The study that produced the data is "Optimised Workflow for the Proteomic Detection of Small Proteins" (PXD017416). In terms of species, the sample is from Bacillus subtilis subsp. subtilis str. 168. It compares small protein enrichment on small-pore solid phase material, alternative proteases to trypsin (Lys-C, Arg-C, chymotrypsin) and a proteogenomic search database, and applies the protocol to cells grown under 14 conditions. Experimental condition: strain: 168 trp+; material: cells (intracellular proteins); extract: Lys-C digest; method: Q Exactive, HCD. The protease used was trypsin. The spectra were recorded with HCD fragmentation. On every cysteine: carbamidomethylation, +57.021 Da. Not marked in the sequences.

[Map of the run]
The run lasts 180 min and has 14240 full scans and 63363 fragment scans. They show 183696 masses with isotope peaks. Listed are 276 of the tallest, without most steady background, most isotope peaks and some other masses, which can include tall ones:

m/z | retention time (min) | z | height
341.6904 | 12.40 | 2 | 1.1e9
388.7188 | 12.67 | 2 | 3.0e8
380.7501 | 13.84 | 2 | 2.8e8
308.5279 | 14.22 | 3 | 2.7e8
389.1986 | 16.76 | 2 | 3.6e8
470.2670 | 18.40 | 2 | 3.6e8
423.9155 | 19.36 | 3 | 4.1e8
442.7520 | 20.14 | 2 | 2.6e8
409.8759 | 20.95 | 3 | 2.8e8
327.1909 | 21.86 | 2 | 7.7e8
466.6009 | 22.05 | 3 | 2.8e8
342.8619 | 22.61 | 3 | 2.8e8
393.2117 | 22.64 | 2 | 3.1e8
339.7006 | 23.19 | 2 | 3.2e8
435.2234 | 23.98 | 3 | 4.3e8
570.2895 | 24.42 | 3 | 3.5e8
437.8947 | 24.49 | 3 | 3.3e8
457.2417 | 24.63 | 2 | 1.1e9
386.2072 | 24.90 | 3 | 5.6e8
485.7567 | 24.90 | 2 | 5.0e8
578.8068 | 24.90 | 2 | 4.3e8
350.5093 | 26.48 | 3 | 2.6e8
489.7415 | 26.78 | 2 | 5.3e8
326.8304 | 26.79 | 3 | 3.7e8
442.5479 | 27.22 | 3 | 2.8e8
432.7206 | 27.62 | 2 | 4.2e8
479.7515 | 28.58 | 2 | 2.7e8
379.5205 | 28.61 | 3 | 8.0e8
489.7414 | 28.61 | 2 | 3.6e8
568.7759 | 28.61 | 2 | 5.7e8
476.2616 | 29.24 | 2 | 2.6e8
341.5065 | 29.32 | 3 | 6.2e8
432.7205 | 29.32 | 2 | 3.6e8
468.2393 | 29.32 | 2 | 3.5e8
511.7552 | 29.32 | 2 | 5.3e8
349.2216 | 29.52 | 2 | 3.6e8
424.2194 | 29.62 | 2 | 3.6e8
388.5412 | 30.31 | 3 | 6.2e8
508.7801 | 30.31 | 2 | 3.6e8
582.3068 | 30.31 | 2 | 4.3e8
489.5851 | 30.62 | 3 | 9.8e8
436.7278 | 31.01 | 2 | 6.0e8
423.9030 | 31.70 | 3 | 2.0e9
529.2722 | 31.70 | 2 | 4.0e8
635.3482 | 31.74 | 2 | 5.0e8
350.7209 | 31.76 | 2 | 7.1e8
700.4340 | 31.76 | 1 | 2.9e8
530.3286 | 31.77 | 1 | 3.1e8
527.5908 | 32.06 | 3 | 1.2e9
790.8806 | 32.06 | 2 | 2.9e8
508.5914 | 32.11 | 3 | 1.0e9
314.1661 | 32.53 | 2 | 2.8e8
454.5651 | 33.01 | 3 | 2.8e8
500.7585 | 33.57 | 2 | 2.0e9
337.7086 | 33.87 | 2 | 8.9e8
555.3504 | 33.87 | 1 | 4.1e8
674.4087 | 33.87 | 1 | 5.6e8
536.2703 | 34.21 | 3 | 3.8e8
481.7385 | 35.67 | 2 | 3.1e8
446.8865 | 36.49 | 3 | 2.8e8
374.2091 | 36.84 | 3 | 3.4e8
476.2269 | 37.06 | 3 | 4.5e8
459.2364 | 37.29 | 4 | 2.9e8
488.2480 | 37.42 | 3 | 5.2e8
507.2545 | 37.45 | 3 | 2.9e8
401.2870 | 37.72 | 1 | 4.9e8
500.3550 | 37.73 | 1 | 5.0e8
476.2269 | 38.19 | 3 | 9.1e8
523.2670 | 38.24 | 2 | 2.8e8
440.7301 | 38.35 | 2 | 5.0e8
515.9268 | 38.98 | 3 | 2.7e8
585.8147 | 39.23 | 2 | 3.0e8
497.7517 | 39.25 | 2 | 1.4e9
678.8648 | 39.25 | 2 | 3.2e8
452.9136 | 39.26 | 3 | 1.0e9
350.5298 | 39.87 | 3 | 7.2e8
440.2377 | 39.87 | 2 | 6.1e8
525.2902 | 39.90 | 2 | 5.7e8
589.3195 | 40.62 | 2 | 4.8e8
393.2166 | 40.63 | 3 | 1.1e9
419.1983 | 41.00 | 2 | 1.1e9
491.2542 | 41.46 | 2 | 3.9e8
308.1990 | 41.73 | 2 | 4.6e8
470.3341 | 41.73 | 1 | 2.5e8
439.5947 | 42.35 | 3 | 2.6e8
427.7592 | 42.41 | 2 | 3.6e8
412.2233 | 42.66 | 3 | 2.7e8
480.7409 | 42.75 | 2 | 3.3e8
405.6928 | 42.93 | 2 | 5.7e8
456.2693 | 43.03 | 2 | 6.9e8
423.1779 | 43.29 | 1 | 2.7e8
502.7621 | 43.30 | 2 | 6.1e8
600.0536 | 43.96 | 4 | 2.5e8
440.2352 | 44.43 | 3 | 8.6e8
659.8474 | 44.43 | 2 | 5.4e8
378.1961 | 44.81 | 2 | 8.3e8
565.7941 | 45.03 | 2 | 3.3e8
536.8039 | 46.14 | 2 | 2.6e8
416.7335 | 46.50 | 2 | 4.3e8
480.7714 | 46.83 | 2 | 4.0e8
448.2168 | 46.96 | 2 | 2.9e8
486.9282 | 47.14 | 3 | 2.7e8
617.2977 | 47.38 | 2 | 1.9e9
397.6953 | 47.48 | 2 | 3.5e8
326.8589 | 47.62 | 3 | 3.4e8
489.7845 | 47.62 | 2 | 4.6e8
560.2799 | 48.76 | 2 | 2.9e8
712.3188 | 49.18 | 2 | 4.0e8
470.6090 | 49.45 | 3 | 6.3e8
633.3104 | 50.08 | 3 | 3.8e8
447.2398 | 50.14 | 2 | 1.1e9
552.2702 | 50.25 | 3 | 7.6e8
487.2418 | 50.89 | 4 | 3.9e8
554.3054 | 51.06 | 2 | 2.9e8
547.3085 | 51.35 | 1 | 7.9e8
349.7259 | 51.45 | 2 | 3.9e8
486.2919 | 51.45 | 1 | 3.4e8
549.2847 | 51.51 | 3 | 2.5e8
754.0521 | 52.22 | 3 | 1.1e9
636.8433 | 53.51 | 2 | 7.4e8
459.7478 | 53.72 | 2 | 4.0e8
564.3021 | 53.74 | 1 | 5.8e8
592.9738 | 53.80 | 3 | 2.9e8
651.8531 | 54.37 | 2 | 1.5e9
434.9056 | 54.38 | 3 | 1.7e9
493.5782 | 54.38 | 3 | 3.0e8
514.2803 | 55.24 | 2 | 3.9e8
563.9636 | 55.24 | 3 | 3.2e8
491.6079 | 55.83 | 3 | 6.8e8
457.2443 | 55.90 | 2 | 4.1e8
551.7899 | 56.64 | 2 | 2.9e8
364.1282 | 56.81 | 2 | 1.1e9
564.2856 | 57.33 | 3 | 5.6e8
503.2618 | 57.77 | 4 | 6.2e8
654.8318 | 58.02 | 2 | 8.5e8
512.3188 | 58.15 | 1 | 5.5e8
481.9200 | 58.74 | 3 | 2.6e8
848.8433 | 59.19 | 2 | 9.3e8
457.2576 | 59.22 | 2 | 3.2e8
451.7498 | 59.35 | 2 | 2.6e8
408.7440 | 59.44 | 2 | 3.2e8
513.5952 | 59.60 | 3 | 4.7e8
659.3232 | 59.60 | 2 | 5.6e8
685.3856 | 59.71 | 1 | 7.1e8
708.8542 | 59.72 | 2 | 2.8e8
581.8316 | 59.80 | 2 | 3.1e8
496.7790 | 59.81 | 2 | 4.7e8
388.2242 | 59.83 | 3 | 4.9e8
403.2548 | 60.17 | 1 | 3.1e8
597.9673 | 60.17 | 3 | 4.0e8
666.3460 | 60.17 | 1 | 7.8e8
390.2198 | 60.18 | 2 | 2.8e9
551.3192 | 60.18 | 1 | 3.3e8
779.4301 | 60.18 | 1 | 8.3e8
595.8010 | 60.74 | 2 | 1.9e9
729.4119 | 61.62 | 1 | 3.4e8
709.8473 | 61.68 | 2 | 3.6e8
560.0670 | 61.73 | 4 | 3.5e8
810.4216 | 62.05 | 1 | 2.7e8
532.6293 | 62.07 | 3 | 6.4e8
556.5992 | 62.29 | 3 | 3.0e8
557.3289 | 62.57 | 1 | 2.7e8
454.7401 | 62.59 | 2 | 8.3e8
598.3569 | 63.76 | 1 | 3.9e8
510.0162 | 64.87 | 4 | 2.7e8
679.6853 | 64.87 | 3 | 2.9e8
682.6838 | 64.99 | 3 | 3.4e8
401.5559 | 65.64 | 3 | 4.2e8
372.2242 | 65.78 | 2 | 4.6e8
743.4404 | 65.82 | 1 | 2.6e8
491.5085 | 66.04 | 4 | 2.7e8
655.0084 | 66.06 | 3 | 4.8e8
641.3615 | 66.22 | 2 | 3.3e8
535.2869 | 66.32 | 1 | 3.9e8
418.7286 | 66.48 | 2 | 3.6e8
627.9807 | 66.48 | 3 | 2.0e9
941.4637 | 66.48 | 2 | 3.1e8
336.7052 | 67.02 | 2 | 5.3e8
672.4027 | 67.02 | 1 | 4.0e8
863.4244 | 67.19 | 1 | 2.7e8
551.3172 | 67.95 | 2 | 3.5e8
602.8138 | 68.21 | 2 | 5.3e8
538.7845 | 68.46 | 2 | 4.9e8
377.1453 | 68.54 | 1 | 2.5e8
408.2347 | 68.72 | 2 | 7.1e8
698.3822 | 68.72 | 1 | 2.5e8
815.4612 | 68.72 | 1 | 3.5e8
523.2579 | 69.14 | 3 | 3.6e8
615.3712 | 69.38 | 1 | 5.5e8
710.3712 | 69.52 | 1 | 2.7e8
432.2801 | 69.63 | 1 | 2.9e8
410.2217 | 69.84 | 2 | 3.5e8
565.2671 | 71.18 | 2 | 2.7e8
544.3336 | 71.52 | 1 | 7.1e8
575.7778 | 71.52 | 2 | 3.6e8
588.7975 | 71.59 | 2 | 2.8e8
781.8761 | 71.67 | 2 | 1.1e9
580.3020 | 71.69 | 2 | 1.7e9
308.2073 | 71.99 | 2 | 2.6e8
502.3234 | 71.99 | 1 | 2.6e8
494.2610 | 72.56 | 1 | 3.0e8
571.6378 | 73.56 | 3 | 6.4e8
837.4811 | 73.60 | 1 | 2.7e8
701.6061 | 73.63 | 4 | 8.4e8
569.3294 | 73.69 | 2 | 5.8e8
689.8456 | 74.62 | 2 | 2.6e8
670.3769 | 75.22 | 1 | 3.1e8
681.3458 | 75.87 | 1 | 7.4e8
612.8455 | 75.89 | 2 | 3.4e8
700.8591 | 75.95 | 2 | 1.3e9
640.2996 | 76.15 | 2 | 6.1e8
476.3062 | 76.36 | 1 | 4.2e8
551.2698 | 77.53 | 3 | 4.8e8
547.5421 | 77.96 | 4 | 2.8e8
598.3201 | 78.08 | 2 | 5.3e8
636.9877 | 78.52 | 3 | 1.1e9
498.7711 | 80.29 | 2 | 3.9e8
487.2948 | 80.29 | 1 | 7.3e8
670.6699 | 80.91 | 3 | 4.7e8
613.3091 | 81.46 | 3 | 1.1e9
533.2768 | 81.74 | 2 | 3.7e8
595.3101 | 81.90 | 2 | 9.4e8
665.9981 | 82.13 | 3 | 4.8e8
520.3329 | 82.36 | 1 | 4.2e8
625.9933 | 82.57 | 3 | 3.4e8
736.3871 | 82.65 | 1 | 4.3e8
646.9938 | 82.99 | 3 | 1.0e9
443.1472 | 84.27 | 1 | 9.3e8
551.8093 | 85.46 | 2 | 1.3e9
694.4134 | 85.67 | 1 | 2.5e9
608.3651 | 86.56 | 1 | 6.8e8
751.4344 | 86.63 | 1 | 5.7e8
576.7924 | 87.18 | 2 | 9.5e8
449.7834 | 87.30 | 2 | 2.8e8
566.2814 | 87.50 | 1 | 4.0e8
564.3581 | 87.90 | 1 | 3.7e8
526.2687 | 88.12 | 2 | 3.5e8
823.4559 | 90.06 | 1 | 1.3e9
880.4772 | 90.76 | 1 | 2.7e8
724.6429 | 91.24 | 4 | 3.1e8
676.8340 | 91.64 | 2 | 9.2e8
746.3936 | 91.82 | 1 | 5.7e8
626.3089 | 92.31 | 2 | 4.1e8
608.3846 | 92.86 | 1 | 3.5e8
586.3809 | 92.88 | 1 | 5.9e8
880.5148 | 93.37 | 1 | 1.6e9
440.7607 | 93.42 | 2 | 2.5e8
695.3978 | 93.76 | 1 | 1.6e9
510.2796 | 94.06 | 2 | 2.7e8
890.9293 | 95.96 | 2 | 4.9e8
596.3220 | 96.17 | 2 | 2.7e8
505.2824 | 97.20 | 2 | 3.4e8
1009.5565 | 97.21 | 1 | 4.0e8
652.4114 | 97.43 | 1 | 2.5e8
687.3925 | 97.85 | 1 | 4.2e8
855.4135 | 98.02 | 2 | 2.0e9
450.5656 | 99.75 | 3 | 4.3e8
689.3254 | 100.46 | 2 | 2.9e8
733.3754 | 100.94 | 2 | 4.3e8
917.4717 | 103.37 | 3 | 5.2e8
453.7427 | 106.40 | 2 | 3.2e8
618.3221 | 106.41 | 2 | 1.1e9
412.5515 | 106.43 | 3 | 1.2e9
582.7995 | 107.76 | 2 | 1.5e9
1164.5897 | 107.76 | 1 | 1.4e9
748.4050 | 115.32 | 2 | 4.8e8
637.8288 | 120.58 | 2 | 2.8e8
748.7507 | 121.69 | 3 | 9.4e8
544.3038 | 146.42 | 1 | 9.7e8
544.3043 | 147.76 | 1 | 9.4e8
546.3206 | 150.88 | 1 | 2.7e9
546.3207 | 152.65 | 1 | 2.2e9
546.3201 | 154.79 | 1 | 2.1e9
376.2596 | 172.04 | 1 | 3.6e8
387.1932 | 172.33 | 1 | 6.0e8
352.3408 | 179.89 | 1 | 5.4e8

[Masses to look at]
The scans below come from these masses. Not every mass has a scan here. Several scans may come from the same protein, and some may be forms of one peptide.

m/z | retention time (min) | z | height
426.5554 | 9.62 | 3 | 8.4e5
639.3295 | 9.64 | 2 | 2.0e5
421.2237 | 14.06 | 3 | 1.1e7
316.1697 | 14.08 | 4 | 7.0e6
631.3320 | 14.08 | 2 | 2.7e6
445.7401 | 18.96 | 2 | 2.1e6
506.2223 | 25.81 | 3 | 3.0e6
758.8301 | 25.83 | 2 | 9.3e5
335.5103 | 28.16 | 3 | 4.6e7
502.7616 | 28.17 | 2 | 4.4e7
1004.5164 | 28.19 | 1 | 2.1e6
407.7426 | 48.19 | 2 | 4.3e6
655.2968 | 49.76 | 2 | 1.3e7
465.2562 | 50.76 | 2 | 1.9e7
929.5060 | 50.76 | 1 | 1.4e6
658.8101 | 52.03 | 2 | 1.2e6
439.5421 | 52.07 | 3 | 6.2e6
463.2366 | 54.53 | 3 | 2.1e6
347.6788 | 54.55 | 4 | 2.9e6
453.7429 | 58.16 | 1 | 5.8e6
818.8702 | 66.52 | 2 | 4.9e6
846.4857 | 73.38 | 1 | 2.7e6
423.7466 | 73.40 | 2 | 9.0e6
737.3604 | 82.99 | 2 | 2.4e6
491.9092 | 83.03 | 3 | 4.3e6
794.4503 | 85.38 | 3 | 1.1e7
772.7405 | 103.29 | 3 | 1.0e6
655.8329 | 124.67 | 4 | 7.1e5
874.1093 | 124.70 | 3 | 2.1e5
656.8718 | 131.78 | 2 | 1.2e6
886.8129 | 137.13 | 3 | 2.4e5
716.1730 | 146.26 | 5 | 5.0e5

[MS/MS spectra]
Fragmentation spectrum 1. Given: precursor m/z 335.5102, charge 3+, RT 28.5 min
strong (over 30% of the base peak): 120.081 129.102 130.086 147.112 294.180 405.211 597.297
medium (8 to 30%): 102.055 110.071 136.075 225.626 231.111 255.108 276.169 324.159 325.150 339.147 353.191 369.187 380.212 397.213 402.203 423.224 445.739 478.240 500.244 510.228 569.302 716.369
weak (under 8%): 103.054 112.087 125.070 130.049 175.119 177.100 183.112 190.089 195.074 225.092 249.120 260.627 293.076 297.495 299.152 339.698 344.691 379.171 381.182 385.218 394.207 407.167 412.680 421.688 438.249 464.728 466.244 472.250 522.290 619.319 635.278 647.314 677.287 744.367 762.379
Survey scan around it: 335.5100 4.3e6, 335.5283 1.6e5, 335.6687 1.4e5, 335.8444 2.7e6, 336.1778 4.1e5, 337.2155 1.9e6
Ranking:
1. NPDRVEFK (99%)
Source protein: Large ribosomal subunit protein bL33A (rpmGA, P56849)
Peak identities: 147.112 = y1, 294.180 = y2, 423.224 = y3, 522.290 = y4, 339.698 = y5^2+, 397.213 = y6^2+, 445.739 = y7^2+, 297.495 = y7^3+, 129.102 = y1-H2O, 130.086 = y1-NH3, 276.169 = y2-H2O, 405.211 = y3-H2O, 195.074 = b2-NH3, 369.187 = int(PDR), 385.218 = int(RVE), 500.244 = int(DRVE), 597.297 = int(PDRVE), 744.367 = int(PDRVEF), 102.055 = E immonium, 112.087 = R-NH3 immonium, 120.081 = F immonium

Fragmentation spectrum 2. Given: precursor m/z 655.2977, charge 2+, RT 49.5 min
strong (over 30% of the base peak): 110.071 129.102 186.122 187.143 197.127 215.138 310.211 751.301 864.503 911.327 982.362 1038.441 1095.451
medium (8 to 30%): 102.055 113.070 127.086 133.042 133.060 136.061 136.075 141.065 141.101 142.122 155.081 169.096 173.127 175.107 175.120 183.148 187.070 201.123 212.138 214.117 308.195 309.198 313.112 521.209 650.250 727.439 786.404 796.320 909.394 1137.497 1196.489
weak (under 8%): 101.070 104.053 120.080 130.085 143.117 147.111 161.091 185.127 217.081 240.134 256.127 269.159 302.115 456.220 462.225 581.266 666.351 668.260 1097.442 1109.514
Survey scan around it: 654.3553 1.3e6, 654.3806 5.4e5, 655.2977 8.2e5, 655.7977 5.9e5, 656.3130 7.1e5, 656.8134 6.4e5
Ranking:
1. ITLACTECGER (99%)
Source protein: Large ribosomal subunit protein bL33A (rpmGA, P56849)
Peak identities: 175.120 = y1, 521.209 = y4, 650.250 = y5, 751.301 = y6, 911.327 = y7, 982.362 = y8, 1095.451 = y9, 1196.489 = y10, 215.138 = b2, 197.127 = b2-H2O, 310.211 = b3-H2O, 187.143 = a2, 102.055 = E immonium, 133.042 = C(cam) immonium

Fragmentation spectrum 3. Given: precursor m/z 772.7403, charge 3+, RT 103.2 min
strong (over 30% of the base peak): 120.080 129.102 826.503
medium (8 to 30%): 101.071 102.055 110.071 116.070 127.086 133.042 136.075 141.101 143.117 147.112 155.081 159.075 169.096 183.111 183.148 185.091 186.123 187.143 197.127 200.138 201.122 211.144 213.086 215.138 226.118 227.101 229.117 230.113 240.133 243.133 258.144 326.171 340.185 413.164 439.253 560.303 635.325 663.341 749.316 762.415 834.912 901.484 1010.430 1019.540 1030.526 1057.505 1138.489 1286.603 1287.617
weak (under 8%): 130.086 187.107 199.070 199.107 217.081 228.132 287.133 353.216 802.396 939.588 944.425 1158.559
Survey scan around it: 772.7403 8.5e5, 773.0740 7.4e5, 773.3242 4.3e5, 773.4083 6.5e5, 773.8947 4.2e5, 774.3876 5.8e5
Ranking:
1. M(+15.99)ERTTNFNAGPAALPLEVLQK (90%)
Source protein: Phosphoserine aminotransferase (serC, P80862)
Peak identities: 147.112 = y1, 826.503 = y7, 939.588 = y8, 749.316 = b6, 1010.430 = b8, 1138.489 = b10, 129.102 = y1-H2O, 130.086 = y1-NH3, 258.144 = y2-NH3, 213.086 = b2-CH4SO, 101.071 = Q immonium, 102.055 = E immonium, 120.080 = F immonium

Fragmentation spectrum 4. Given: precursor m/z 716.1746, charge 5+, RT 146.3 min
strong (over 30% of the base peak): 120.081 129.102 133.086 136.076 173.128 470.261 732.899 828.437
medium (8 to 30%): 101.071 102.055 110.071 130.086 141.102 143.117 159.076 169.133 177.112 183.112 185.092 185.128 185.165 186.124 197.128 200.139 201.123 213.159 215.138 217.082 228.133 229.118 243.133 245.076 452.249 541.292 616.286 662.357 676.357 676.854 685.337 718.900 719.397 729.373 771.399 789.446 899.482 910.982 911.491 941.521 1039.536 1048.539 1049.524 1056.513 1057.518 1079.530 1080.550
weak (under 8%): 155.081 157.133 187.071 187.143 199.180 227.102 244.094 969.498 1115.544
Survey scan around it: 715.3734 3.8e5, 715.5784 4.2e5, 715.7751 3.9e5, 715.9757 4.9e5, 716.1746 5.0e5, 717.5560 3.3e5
Ranking:
1. ENITNPSLIVIGNVVNYHYKLEWFESELKK (35%)
Source protein: Uroporphyrinogen-III C-methyltransferase (sumT, O34744), if the peptide is right
Peak identities: 718.900 = y11^2+, 244.094 = b2, 129.102 = y1-H2O, 130.086 = y1-NH3, 1048.539 = y8-H2O, 1049.524 = y8-NH3, 102.055 = a1, 110.071 = H immonium, 120.081 = F immonium, 136.076 = Y immonium, 719.397 = y11^2+ iso1

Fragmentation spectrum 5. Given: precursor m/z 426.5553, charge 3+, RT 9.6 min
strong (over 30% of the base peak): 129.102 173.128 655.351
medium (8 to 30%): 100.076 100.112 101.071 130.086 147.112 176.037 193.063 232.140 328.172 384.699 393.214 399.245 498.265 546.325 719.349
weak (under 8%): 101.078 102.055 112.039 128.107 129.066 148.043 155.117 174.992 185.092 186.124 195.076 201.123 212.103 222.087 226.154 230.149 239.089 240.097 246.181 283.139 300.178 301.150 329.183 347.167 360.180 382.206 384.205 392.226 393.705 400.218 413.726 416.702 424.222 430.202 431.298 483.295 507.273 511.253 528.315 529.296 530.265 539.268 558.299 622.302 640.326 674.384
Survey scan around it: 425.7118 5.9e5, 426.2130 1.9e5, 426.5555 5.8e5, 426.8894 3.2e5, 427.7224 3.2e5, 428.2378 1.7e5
Ranking:
1. TVETKPKM(+15.99)DGR (99%)
Source protein: Translation initiation factor IF-3 (infC, P55872)
Peak identities: 232.140 = y2, 347.167 = y3, 622.302 = y5, 719.349 = y6, 360.180 = y6^2+, 424.222 = y7^2+, 539.268 = y9^2+, 201.123 = b2, 430.202 = y4-CH4SO, 239.089 = y4-NH3^2+, 558.299 = y5-CH4SO, 655.351 = y6-CH4SO, 392.226 = y7-CH4SO^2+, 507.273 = y9-CH4SO^2+, 530.265 = y9-H2O^2+, 173.128 = a2, 102.055 = E immonium

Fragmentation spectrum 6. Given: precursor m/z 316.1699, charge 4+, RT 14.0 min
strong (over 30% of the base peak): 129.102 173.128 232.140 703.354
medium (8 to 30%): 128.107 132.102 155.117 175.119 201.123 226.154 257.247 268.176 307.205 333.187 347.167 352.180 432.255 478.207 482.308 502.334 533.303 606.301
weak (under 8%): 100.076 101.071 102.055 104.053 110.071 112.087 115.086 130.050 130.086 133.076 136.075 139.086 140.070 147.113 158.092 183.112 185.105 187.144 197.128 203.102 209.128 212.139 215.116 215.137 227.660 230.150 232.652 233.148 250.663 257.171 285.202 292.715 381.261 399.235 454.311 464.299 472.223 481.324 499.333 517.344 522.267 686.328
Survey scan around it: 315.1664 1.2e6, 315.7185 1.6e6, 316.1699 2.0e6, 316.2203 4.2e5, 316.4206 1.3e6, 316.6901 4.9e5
Against scan 5, the neutral mass is about 15.99 Da lighter. Recurring here: that scan's b2, y2 and y3. Shifted by that mass, divided by the ion's charge: scan 5's y5 to 606.301, y6 to 703.354, y6^2+ to 352.180.
Ranking:
1. TVETKPKMDGR (99%)
Source protein: Translation initiation factor IF-3 (infC, P55872)
Peak identities: 175.119 = y1, 232.140 = y2, 347.167 = y3, 478.207 = y4, 606.301 = y5, 703.354 = y6, 352.180 = y6^2+, 201.123 = b2, 158.092 = y1-NH3, 215.116 = y2-NH3, 686.328 = y6-NH3, 522.267 = y9-H2O^2+, 183.112 = b2-H2O, 173.128 = a2, 472.223 = int(PKMD), 102.055 = E immonium, 104.053 = M immonium, 112.087 = R-NH3 immonium

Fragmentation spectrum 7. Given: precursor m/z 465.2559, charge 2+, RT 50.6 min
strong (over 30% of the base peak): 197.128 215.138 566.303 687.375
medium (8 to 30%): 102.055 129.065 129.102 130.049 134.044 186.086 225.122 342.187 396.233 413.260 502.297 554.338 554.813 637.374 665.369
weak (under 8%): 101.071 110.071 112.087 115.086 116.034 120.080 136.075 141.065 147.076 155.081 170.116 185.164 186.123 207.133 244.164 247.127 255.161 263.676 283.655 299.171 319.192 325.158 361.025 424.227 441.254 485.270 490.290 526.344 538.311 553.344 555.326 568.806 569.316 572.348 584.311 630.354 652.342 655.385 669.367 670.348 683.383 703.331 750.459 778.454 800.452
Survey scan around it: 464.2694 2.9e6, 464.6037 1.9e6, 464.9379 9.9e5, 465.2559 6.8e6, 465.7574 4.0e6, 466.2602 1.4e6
Ranking:
1. EIGQRVLD (99%)
Source protein: Translation initiation factor IF-3 (infC, P55872)
Peak identities: 134.044 = y1, 247.127 = y2, 502.297 = y4, 630.354 = y5, 687.375 = y6, 800.452 = y7, 584.311 = b5, 683.383 = b6, 116.034 = y1-H2O, 485.270 = y4-NH3, 669.367 = y6-H2O, 670.348 = y6-NH3, 225.122 = b2-H2O, 566.303 = b5-H2O, 283.655 = b5-H2O^2+, 665.369 = b6-H2O, 778.454 = b7-H2O, 102.055 = a1, 215.138 = a2, 655.385 = a6, 186.086 = int(GQ), 299.171 = int(IGQ), 342.187 = int(GQR), 441.254 = int(GQRV), 101.071 = Q immonium, 112.087 = R-NH3 immonium

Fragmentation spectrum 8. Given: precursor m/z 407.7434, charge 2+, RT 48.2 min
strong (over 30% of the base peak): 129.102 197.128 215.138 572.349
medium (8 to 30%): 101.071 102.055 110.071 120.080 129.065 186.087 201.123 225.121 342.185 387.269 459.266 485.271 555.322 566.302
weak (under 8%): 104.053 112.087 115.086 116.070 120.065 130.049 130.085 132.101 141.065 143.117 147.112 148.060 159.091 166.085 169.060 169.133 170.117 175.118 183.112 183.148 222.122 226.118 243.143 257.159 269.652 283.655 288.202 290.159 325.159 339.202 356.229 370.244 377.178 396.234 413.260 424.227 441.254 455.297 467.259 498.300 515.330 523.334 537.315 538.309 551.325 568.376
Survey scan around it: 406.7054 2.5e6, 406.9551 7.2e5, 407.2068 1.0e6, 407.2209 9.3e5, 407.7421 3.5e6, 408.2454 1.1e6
Compared with scan 7, the neutral mass is about 115.02 Da lighter. Shifted by that mass: scan 7's y2 to 132.101 (y1 here), y4 to 387.269 (y3 here), y5 to 515.330 (y4 here), y6 to 572.349 (y5 here).
Ranking:
1. EIGQRVL (95%)
Source protein: Translation initiation factor IF-3 (infC, P55872)
Peak identities: 132.101 = y1, 387.269 = y3, 515.330 = y4, 572.349 = y5, 370.244 = y3-NH3, 498.300 = y4-NH3, 555.322 = y5-NH3, 225.121 = b2-H2O, 566.302 = b5-H2O, 283.655 = b5-H2O^2+, 102.055 = a1, 215.138 = a2, 441.254 = int(GQRV), 101.071 = Q immonium, 112.087 = R-NH3 immonium

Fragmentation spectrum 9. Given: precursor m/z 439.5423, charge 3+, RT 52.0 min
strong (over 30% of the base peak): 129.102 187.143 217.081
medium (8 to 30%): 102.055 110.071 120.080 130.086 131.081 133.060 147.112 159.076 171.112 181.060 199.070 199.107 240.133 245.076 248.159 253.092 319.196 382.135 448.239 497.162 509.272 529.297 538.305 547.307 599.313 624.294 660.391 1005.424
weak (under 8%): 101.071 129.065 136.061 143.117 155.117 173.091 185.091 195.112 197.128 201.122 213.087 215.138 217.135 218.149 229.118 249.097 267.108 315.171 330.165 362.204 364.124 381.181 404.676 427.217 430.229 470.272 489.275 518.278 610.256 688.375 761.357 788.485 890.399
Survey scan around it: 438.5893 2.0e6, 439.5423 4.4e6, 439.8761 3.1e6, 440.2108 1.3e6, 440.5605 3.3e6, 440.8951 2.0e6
Ranking:
1. PTIDEHDFNTK (99%)
Source protein: Translation initiation factor IF-3 (infC, P55872)
Peak identities: 147.112 = y1, 248.159 = y2, 362.204 = y3, 509.272 = y4, 624.294 = y5, 761.357 = y6, 381.181 = y6^2+, 890.399 = y7, 1005.424 = y8, 199.107 = b2, 427.217 = b4, 404.676 = b7^2+, 129.102 = y1-H2O, 130.086 = y1-NH3, 173.091 = y3-NH3^2+, 171.112 = a2, 330.165 = int(TID), 364.124 = int(DEH-H2O), 382.135 = int(DEH), 497.162 = int(DEHD), 102.055 = E immonium, 110.071 = H immonium, 120.080 = F immonium

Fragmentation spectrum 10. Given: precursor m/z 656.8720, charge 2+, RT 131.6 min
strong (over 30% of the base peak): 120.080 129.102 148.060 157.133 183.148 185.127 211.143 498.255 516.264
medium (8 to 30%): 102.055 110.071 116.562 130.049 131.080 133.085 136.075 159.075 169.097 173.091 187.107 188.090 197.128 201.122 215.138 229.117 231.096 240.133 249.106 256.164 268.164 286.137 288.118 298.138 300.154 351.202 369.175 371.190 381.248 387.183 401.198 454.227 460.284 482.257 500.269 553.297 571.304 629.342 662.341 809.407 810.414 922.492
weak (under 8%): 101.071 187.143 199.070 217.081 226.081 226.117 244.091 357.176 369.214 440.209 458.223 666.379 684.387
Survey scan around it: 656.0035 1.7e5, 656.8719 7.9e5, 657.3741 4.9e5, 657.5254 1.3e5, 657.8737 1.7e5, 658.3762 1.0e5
Ranking:
1. AIADVTIIPIGTE (99%)
Source protein: UPF0045 protein YqgV (yqgV, P54499)
Peak identities: 148.060 = y1, 249.106 = y2, 516.264 = y5, 629.342 = y6, 185.127 = b2, 256.164 = b3, 371.190 = b4, 571.304 = b6, 684.387 = b7, 130.049 = y1-H2O, 231.096 = y2-H2O, 288.118 = y3-H2O, 401.198 = y4-H2O, 498.255 = y5-H2O, 553.297 = b6-H2O, 666.379 = b7-H2O, 157.133 = a2, 268.164 = int(PIG), 286.137 = int(ADV), 300.154 = int(IAD), 369.214 = int(PIGT), 381.248 = int(IPIG), 387.183 = int(ADVT), 102.055 = E immonium

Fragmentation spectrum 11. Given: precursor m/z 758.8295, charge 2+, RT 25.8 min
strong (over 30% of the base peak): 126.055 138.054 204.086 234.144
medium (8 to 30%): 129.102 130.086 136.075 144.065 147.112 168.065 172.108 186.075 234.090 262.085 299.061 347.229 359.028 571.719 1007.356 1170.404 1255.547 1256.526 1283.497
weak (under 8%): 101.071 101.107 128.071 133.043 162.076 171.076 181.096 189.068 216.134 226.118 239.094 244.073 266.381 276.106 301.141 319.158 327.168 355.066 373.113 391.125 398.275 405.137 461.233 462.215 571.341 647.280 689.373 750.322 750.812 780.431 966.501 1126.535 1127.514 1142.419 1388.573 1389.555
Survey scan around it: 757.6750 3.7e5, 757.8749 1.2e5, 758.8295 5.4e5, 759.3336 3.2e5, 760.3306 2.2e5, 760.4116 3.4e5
Ranking:
1. CTECGERNYISK (99%)
Source protein: Large ribosomal subunit protein bL33A (rpmGA, P56849)
Peak identities: 147.112 = y1, 234.144 = y2, 347.229 = y3, 780.431 = y6, 966.501 = y8, 1126.535 = y9, 262.085 = b2, 391.125 = b3, 1007.356 = b8, 1283.497 = b10, 129.102 = y1-H2O, 130.086 = y1-NH3, 216.134 = y2-H2O, 244.073 = b2-H2O, 373.113 = b3-H2O, 133.043 = a1, 234.090 = a2, 750.322 = precursor-NH3^2+, 101.107 = K immonium, 136.075 = Y immonium

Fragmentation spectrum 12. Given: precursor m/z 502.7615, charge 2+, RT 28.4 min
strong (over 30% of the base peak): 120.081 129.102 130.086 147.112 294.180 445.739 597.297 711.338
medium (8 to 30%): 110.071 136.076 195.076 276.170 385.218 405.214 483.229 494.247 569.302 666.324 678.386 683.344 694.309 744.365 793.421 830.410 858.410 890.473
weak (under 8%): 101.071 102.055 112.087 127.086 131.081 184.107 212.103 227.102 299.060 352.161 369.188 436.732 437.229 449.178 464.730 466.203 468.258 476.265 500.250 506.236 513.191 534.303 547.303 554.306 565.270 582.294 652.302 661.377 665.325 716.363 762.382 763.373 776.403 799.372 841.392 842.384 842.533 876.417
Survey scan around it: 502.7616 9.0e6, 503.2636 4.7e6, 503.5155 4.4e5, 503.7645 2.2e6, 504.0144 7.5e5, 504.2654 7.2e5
The same neutral mass as scan 1, at another charge and at about the same time. Shared peaks include that scan's y1, y2 and y7^2+.
Ranking:
1. NPDRVEFK (99%)
Source protein: Large ribosomal subunit protein bL33A (rpmGA, P56849)
Peak identities: 147.112 = y1, 294.180 = y2, 678.386 = y5, 793.421 = y6, 890.473 = y7, 445.739 = y7^2+, 212.103 = b2, 483.229 = b4, 582.294 = b5, 711.338 = b6, 858.410 = b7, 129.102 = y1-H2O, 130.086 = y1-NH3, 276.170 = y2-H2O, 405.214 = y3-H2O, 776.403 = y6-NH3, 436.732 = y7-H2O^2+, 437.229 = y7-NH3^2+, 195.076 = b2-NH3, 466.203 = b4-NH3, 565.270 = b5-NH3, 694.309 = b6-NH3, 841.392 = b7-NH3, 184.107 = a2, 554.306 = a5, 683.344 = a6, 830.410 = a7, 494.247 = precursor-NH3^2+, 369.188 = int(PDR), 385.218 = int(RVE), 468.258 = int(PDRV), 597.297 = int(PDRVE), 744.365 = int(PDRVEF), 102.055 = E immonium, 112.087 = R-NH3 immonium, 120.081 = F immonium

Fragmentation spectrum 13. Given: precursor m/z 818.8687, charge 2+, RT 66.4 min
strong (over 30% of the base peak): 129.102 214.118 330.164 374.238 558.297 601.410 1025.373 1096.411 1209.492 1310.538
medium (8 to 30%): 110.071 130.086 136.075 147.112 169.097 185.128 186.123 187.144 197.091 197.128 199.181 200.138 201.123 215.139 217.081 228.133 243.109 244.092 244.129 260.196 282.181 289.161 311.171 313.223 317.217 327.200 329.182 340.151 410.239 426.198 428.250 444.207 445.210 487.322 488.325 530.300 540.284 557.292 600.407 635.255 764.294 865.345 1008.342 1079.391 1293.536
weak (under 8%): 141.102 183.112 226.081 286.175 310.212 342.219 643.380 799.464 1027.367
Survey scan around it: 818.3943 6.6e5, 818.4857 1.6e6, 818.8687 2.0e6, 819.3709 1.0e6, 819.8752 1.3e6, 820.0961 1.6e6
Ranking:
1. VNITLACTECGERN (90%)
Source protein: Large ribosomal subunit protein bL33A (rpmGA, P56849)
Peak identities: 289.161 = y2, 635.255 = y5, 764.294 = y6, 865.345 = y7, 1025.373 = y8, 1096.411 = y9, 1209.492 = y10, 1310.538 = y11, 214.118 = b2, 327.200 = b3, 428.250 = b4, 1008.342 = y8-NH3, 1079.391 = y9-NH3, 197.091 = b2-NH3, 410.239 = b4-H2O, 186.123 = a2, 286.175 = int(TLA), 311.171 = int(NIT-H2O), 329.182 = int(NIT)

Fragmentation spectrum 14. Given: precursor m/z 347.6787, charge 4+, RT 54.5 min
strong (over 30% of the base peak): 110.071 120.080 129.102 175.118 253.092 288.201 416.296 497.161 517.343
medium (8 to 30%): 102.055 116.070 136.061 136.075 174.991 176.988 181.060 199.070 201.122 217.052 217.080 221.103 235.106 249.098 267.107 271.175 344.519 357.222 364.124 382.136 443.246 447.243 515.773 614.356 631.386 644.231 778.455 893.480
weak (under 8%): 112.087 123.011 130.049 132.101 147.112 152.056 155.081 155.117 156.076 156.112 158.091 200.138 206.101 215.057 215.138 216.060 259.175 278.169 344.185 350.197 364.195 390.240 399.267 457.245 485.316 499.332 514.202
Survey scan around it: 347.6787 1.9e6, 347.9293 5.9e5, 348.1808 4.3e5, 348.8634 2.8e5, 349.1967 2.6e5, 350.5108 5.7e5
Ranking:
1. IDEHDFNTKLR (99%)
Source protein: Translation initiation factor IF-3 (infC, P55872)
Peak identities: 175.118 = y1, 288.201 = y2, 416.296 = y3, 517.343 = y4, 259.175 = y4^2+, 631.386 = y5, 778.455 = y6, 893.480 = y7, 447.243 = y7^2+, 515.773 = y8^2+, 344.185 = y8^3+, 158.091 = y1-NH3, 271.175 = y2-NH3, 399.267 = y3-NH3, 200.138 = y3-NH3^2+, 499.332 = y4-H2O, 614.356 = y5-NH3, 201.122 = a2, 249.098 = int(EH-H2O), 253.092 = int(HD), 267.107 = int(EH), 364.124 = int(DEH-H2O), 382.136 = int(DEH), 497.161 = int(DEHD), 514.202 = int(HDFN), 102.055 = E immonium, 110.071 = H immonium, 112.087 = R-NH3 immonium, 120.080 = F immonium, 344.519 = y8^3+ iso1

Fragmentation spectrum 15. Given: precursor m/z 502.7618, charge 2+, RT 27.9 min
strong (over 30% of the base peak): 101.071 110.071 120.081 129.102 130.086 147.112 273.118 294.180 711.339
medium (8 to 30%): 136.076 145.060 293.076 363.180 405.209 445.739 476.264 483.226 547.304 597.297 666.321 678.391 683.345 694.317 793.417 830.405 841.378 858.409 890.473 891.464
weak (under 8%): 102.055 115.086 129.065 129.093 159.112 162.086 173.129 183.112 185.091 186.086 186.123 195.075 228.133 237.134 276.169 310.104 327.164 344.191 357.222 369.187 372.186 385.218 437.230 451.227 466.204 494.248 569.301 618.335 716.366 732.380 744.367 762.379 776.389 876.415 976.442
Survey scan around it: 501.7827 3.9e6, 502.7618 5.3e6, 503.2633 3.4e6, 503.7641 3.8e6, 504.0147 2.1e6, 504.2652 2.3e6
The same neutral mass as scan 1, in a different charge state. Shared peaks include scan 1's y1, y2 and y7^2+.
Ranking:
1. NPDRVEFK (99%)
Source protein: Large ribosomal subunit protein bL33A (rpmGA, P56849)
Peak identities: 147.112 = y1, 294.180 = y2, 678.391 = y5, 793.417 = y6, 890.473 = y7, 445.739 = y7^2+, 483.226 = b4, 711.339 = b6, 858.409 = b7, 129.102 = y1-H2O, 130.086 = y1-NH3, 276.169 = y2-H2O, 405.209 = y3-H2O, 776.389 = y6-NH3, 437.230 = y7-NH3^2+, 195.075 = b2-NH3, 310.104 = b3-NH3, 466.204 = b4-NH3, 694.317 = b6-NH3, 841.378 = b7-NH3, 683.345 = a6, 494.248 = precursor-NH3^2+, 369.187 = int(PDR), 385.218 = int(RVE), 597.297 = int(PDRVE), 744.367 = int(PDRVEF), 102.055 = E immonium, 120.081 = F immonium

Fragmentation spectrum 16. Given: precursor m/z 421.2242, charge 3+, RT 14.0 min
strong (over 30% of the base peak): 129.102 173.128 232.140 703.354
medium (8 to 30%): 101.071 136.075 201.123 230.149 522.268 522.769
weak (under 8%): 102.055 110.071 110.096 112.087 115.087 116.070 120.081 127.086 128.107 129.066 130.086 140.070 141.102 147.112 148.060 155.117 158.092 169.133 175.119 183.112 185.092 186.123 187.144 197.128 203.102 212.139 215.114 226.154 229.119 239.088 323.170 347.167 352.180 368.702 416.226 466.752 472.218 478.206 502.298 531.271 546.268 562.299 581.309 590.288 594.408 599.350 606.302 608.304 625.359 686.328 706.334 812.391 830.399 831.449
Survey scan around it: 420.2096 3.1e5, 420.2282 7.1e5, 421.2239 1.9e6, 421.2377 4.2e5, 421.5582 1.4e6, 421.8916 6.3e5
Same neutral mass as scan 6, in a different charge state and at about the same time. Recurring here: scan 6's b2, y1, y2, y3, y4, y5, y6 and y6^2+.
Ranking:
1. TVETKPKMDGR (99%)
Source protein: Translation initiation factor IF-3 (infC, P55872)
Peak identities: 175.119 = y1, 232.140 = y2, 347.167 = y3, 478.206 = y4, 606.302 = y5, 703.354 = y6, 352.180 = y6^2+, 831.449 = y7, 416.226 = y7^2+, 466.752 = y8^2+, 531.271 = y9^2+, 201.123 = b2, 158.092 = y1-NH3, 215.114 = y2-NH3, 686.328 = y6-NH3, 522.268 = y9-H2O^2+, 183.112 = b2-H2O, 173.128 = a2, 212.139 = int(TK-H2O), 226.154 = int(KP), 229.119 = int(VE), 230.149 = int(TK), 472.218 = int(PKMD), 102.055 = E immonium, 112.087 = R-NH3 immonium, 522.769 = y9-H2O^2+ iso1

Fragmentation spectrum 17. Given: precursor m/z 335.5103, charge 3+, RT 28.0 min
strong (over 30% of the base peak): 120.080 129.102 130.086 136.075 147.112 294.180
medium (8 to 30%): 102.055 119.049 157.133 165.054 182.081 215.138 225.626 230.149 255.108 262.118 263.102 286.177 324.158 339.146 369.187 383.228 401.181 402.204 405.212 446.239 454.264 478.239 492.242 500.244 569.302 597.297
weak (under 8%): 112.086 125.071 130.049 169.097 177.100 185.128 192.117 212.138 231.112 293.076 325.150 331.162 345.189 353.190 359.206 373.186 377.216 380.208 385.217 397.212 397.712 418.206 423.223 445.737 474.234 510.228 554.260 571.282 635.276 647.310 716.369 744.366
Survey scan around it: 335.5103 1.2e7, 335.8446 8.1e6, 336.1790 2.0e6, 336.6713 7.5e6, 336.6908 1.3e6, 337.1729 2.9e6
The same neutral mass as scan 15, at another charge and at about the same time. Shared peaks include scan 15's y1, y2 and y7^2+.
Ranking:
1. NPDRVEFK (99%)
Source protein: Large ribosomal subunit protein bL33A (rpmGA, P56849)
Peak identities: 147.112 = y1, 294.180 = y2, 423.223 = y3, 397.212 = y6^2+, 445.737 = y7^2+, 129.102 = y1-H2O, 130.086 = y1-NH3, 405.212 = y3-H2O, 369.187 = int(PDR), 385.217 = int(RVE), 500.244 = int(DRVE), 597.297 = int(PDRVE), 744.366 = int(PDRVEF), 102.055 = E immonium, 112.086 = R-NH3 immonium, 120.080 = F immonium

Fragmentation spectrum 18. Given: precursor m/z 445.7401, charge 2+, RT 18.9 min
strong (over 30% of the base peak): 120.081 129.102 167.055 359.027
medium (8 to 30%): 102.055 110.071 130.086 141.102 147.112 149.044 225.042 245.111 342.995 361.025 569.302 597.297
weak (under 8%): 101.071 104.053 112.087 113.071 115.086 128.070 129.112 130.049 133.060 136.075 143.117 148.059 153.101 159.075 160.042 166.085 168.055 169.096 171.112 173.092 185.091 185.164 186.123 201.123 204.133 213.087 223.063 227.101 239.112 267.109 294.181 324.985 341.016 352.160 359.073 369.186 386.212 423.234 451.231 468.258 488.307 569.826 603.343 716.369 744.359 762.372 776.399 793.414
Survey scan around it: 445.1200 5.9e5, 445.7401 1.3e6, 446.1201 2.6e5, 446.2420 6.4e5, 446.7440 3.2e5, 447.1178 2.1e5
Compared with scan 12, the neutral mass is about 114.04 Da lighter. Recurring here: scan 12's y1, y2 and y6. Moved by the same mass: that scan's b4 to 369.186 (b3 here), b5 to 468.258 (b4 here), b6 to 597.297 (b5 here), b7 to 744.359 (b6 here).
Ranking:
1. PDRVEFK (99%)
Source protein: Large ribosomal subunit protein bL33A (rpmGA, P56849)
Peak identities: 147.112 = y1, 294.181 = y2, 793.414 = y6, 213.087 = b2, 369.186 = b3, 468.258 = b4, 597.297 = b5, 744.359 = b6, 129.102 = y1-H2O, 130.086 = y1-NH3, 776.399 = y6-NH3, 352.160 = b3-NH3, 451.231 = b4-NH3, 185.091 = a2, 569.302 = a5, 716.369 = a6, 102.055 = E immonium, 112.087 = R-NH3 immonium, 120.081 = F immonium, 129.112 = R immonium

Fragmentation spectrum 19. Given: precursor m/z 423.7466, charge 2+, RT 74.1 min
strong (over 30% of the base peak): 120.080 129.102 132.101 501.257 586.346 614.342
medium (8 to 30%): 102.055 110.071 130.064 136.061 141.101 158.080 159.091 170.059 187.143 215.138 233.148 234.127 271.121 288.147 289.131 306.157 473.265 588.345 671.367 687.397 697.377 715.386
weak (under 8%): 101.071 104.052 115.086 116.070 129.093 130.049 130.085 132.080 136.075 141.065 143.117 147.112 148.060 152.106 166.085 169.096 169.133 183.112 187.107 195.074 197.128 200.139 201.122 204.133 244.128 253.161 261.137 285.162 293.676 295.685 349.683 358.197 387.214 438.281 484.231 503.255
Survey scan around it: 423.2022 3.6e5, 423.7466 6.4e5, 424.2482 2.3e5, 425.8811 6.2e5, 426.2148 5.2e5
Ranking:
1. MRVNITL (95%)
Source protein: Large ribosomal subunit protein bL33A (rpmGA, P56849)
Peak identities: 132.101 = y1, 233.148 = y2, 288.147 = b2, 387.214 = b3, 501.257 = b4, 614.342 = b5, 715.386 = b6, 358.197 = b6^2+, 215.138 = y2-H2O, 271.121 = b2-NH3, 484.231 = b4-NH3, 697.377 = b6-H2O, 349.683 = b6-NH3^2+, 473.265 = a4, 586.346 = a5, 687.397 = a6, 104.052 = M immonium

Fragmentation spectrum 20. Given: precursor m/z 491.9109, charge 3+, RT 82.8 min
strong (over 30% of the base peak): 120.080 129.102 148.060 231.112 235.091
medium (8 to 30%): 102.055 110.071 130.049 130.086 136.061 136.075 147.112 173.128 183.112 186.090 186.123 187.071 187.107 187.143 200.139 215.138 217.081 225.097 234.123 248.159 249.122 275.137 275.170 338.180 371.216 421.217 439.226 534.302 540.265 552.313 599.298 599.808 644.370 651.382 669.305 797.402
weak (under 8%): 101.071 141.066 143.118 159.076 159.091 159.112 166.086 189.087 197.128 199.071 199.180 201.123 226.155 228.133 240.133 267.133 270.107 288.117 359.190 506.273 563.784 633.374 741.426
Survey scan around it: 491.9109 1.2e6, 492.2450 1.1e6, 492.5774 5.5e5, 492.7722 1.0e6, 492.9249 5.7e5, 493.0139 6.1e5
Ranking:
1. EFADTLKEYETK (90%)
Source protein: UPF0111 protein YkaA (ykaA, O34454)
Peak identities: 147.112 = y1, 248.159 = y2, 540.265 = y4, 669.305 = y5, 797.402 = y6, 506.273 = y8^2+, 563.784 = y9^2+, 599.298 = y10^2+, 129.102 = y1-H2O, 130.086 = y1-NH3, 359.190 = y3-H2O, 102.055 = a1, 249.122 = a2, 270.107 = int(ADT-H2O), 288.117 = int(ADT), 120.080 = F immonium, 136.075 = Y immonium

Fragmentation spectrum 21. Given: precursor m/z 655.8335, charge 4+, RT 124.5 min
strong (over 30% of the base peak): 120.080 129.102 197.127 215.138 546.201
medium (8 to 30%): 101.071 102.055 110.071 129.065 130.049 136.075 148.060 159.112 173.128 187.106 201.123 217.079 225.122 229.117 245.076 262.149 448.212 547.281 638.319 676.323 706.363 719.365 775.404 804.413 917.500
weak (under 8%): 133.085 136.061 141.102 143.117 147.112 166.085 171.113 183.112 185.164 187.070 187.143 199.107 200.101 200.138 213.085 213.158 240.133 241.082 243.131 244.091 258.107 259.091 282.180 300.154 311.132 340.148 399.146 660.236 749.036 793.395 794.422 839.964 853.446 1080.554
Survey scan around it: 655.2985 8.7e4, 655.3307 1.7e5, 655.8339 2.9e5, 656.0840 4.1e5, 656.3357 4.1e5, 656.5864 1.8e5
Ranking:
1. ELDEQAQEKLIQDYLKEVGESR (90%)
Source protein: ATP synthase subunit b (atpF, P37814)
Peak identities: 262.149 = y2, 448.212 = y4, 547.281 = y5, 676.323 = y6, 804.413 = y7, 917.500 = y8, 1080.554 = y9, 775.404 = y13^2+, 793.395 = y20^3+, 243.131 = b2, 225.122 = b2-H2O, 340.148 = b3-H2O, 102.055 = a1, 215.138 = a2, 101.071 = Q immonium, 136.075 = Y immonium

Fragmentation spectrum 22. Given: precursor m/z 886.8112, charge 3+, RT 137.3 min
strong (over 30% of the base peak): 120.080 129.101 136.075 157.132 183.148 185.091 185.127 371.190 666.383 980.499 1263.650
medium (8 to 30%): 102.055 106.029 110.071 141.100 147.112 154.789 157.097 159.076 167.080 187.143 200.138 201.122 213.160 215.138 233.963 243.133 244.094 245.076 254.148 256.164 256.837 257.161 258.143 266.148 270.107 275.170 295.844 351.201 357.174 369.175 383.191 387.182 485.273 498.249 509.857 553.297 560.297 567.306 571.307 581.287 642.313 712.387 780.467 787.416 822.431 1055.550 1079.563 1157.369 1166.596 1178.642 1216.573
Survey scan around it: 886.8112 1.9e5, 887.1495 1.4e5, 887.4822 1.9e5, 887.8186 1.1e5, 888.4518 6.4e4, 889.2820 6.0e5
Compared with scan 10, this peptide measures about 1345.68 Da heavier. Recurring here: scan 10's b2, b3, b4 and b6.
Ranking:
1. AIADVTIIPIGTETPSVSAYVADVQK (90%)
Source protein: UPF0045 protein YqgV (yqgV, P54499)
Peak identities: 147.112 = y1, 275.170 = y2, 560.297 = y5, 822.431 = y7, 980.499 = y9, 1079.563 = y10, 1166.596 = y11, 1263.650 = y12, 185.127 = b2, 256.164 = b3, 371.190 = b4, 571.307 = b6, 129.101 = y1-H2O, 257.161 = y2-H2O, 258.143 = y2-NH3, 553.297 = b6-H2O, 666.383 = b7-H2O, 157.132 = a2, 157.097 = int(PS-CO), 159.076 = int(GT), 167.080 = int(PS-H2O), 185.091 = int(PS), 187.143 = int(TI-CO), 201.122 = int(VT), 215.138 = int(TI), 387.182 = int(ADVT), 498.249 = int(PIGTE), 102.055 = E immonium, 136.075 = Y immonium

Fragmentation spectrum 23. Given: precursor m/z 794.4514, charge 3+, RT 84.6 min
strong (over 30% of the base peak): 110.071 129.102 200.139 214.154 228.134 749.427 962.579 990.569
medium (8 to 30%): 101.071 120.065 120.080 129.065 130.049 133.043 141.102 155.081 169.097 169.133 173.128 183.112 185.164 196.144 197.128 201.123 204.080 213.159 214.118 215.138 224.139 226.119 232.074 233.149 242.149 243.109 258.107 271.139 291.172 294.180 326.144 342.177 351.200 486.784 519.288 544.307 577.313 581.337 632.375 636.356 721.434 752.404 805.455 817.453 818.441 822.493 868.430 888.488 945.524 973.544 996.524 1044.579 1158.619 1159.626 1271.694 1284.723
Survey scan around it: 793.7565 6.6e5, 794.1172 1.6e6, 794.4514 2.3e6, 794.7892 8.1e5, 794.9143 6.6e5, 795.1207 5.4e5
Ranking: unassigned

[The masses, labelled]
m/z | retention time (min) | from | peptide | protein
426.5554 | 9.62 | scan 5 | TVETKPKM(+15.99)DGR | infC
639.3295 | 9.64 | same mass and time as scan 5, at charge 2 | TVETKPKM(+15.99)DGR | infC
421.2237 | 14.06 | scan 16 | TVETKPKMDGR | infC
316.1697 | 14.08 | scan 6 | TVETKPKMDGR | infC
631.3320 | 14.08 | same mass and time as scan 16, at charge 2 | TVETKPKMDGR | infC
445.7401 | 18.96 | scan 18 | PDRVEFK | rpmGA
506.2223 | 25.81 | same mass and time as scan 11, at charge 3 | CTECGERNYISK | rpmGA
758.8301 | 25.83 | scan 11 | CTECGERNYISK | rpmGA
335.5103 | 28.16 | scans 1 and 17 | NPDRVEFK | rpmGA
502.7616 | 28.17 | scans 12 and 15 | NPDRVEFK | rpmGA
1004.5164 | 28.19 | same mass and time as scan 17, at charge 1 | NPDRVEFK | rpmGA
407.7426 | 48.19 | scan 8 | EIGQRVL | infC
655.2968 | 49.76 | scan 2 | ITLACTECGER | rpmGA
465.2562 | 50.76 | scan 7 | EIGQRVLD | infC
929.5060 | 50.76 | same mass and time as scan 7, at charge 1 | EIGQRVLD | infC
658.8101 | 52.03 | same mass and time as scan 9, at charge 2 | PTIDEHDFNTK | infC
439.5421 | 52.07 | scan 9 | PTIDEHDFNTK | infC
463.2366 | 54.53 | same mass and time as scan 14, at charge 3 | IDEHDFNTKLR | infC
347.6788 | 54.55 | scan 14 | IDEHDFNTKLR | infC
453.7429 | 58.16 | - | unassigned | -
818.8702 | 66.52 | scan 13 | VNITLACTECGERN | rpmGA
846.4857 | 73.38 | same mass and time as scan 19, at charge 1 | MRVNITL | rpmGA
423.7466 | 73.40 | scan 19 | MRVNITL | rpmGA
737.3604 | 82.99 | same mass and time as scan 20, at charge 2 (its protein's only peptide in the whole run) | EFADTLKEYETK | ykaA (rests on one peptide)
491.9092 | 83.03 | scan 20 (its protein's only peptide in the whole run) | EFADTLKEYETK | ykaA (rests on one peptide)
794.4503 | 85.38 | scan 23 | unassigned | -
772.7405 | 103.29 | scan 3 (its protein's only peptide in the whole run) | M(+15.99)ERTTNFNAGPAALPLEVLQK | serC (rests on one peptide)
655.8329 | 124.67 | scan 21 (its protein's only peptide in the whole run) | ELDEQAQEKLIQDYLKEVGESR | atpF (rests on one peptide)
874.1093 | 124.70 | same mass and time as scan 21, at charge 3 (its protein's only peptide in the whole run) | ELDEQAQEKLIQDYLKEVGESR | atpF (rests on one peptide)
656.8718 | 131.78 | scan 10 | AIADVTIIPIGTE | yqgV
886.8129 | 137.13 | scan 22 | AIADVTIIPIGTETPSVSAYVADVQK | yqgV
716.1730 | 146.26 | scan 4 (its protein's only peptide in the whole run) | ENITNPSLIVIGNVVNYHYKLEWFESELKK (only a guess) | sumT, if the peptide is right (rests on one peptide)

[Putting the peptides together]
- Scans 1, 2, 11, 12, 13, 15, 17, 18 and 19: 6 peptides of Large ribosomal subunit protein bL33A (rpmGA, P56849). These scans cover residues 1-20 and 26-33 of its 49 residues.
- Scans 5, 6, 7, 8, 9, 14 and 16: 5 peptides of Translation initiation factor IF-3 (infC, P55872). These scans cover residues 93-105, 132-139 and 150-160 of its 173 residues.
- Scans 10 and 22: 2 peptides of UPF0045 protein YqgV (yqgV, P54499). These scans cover residues 2-27 of its 104 residues.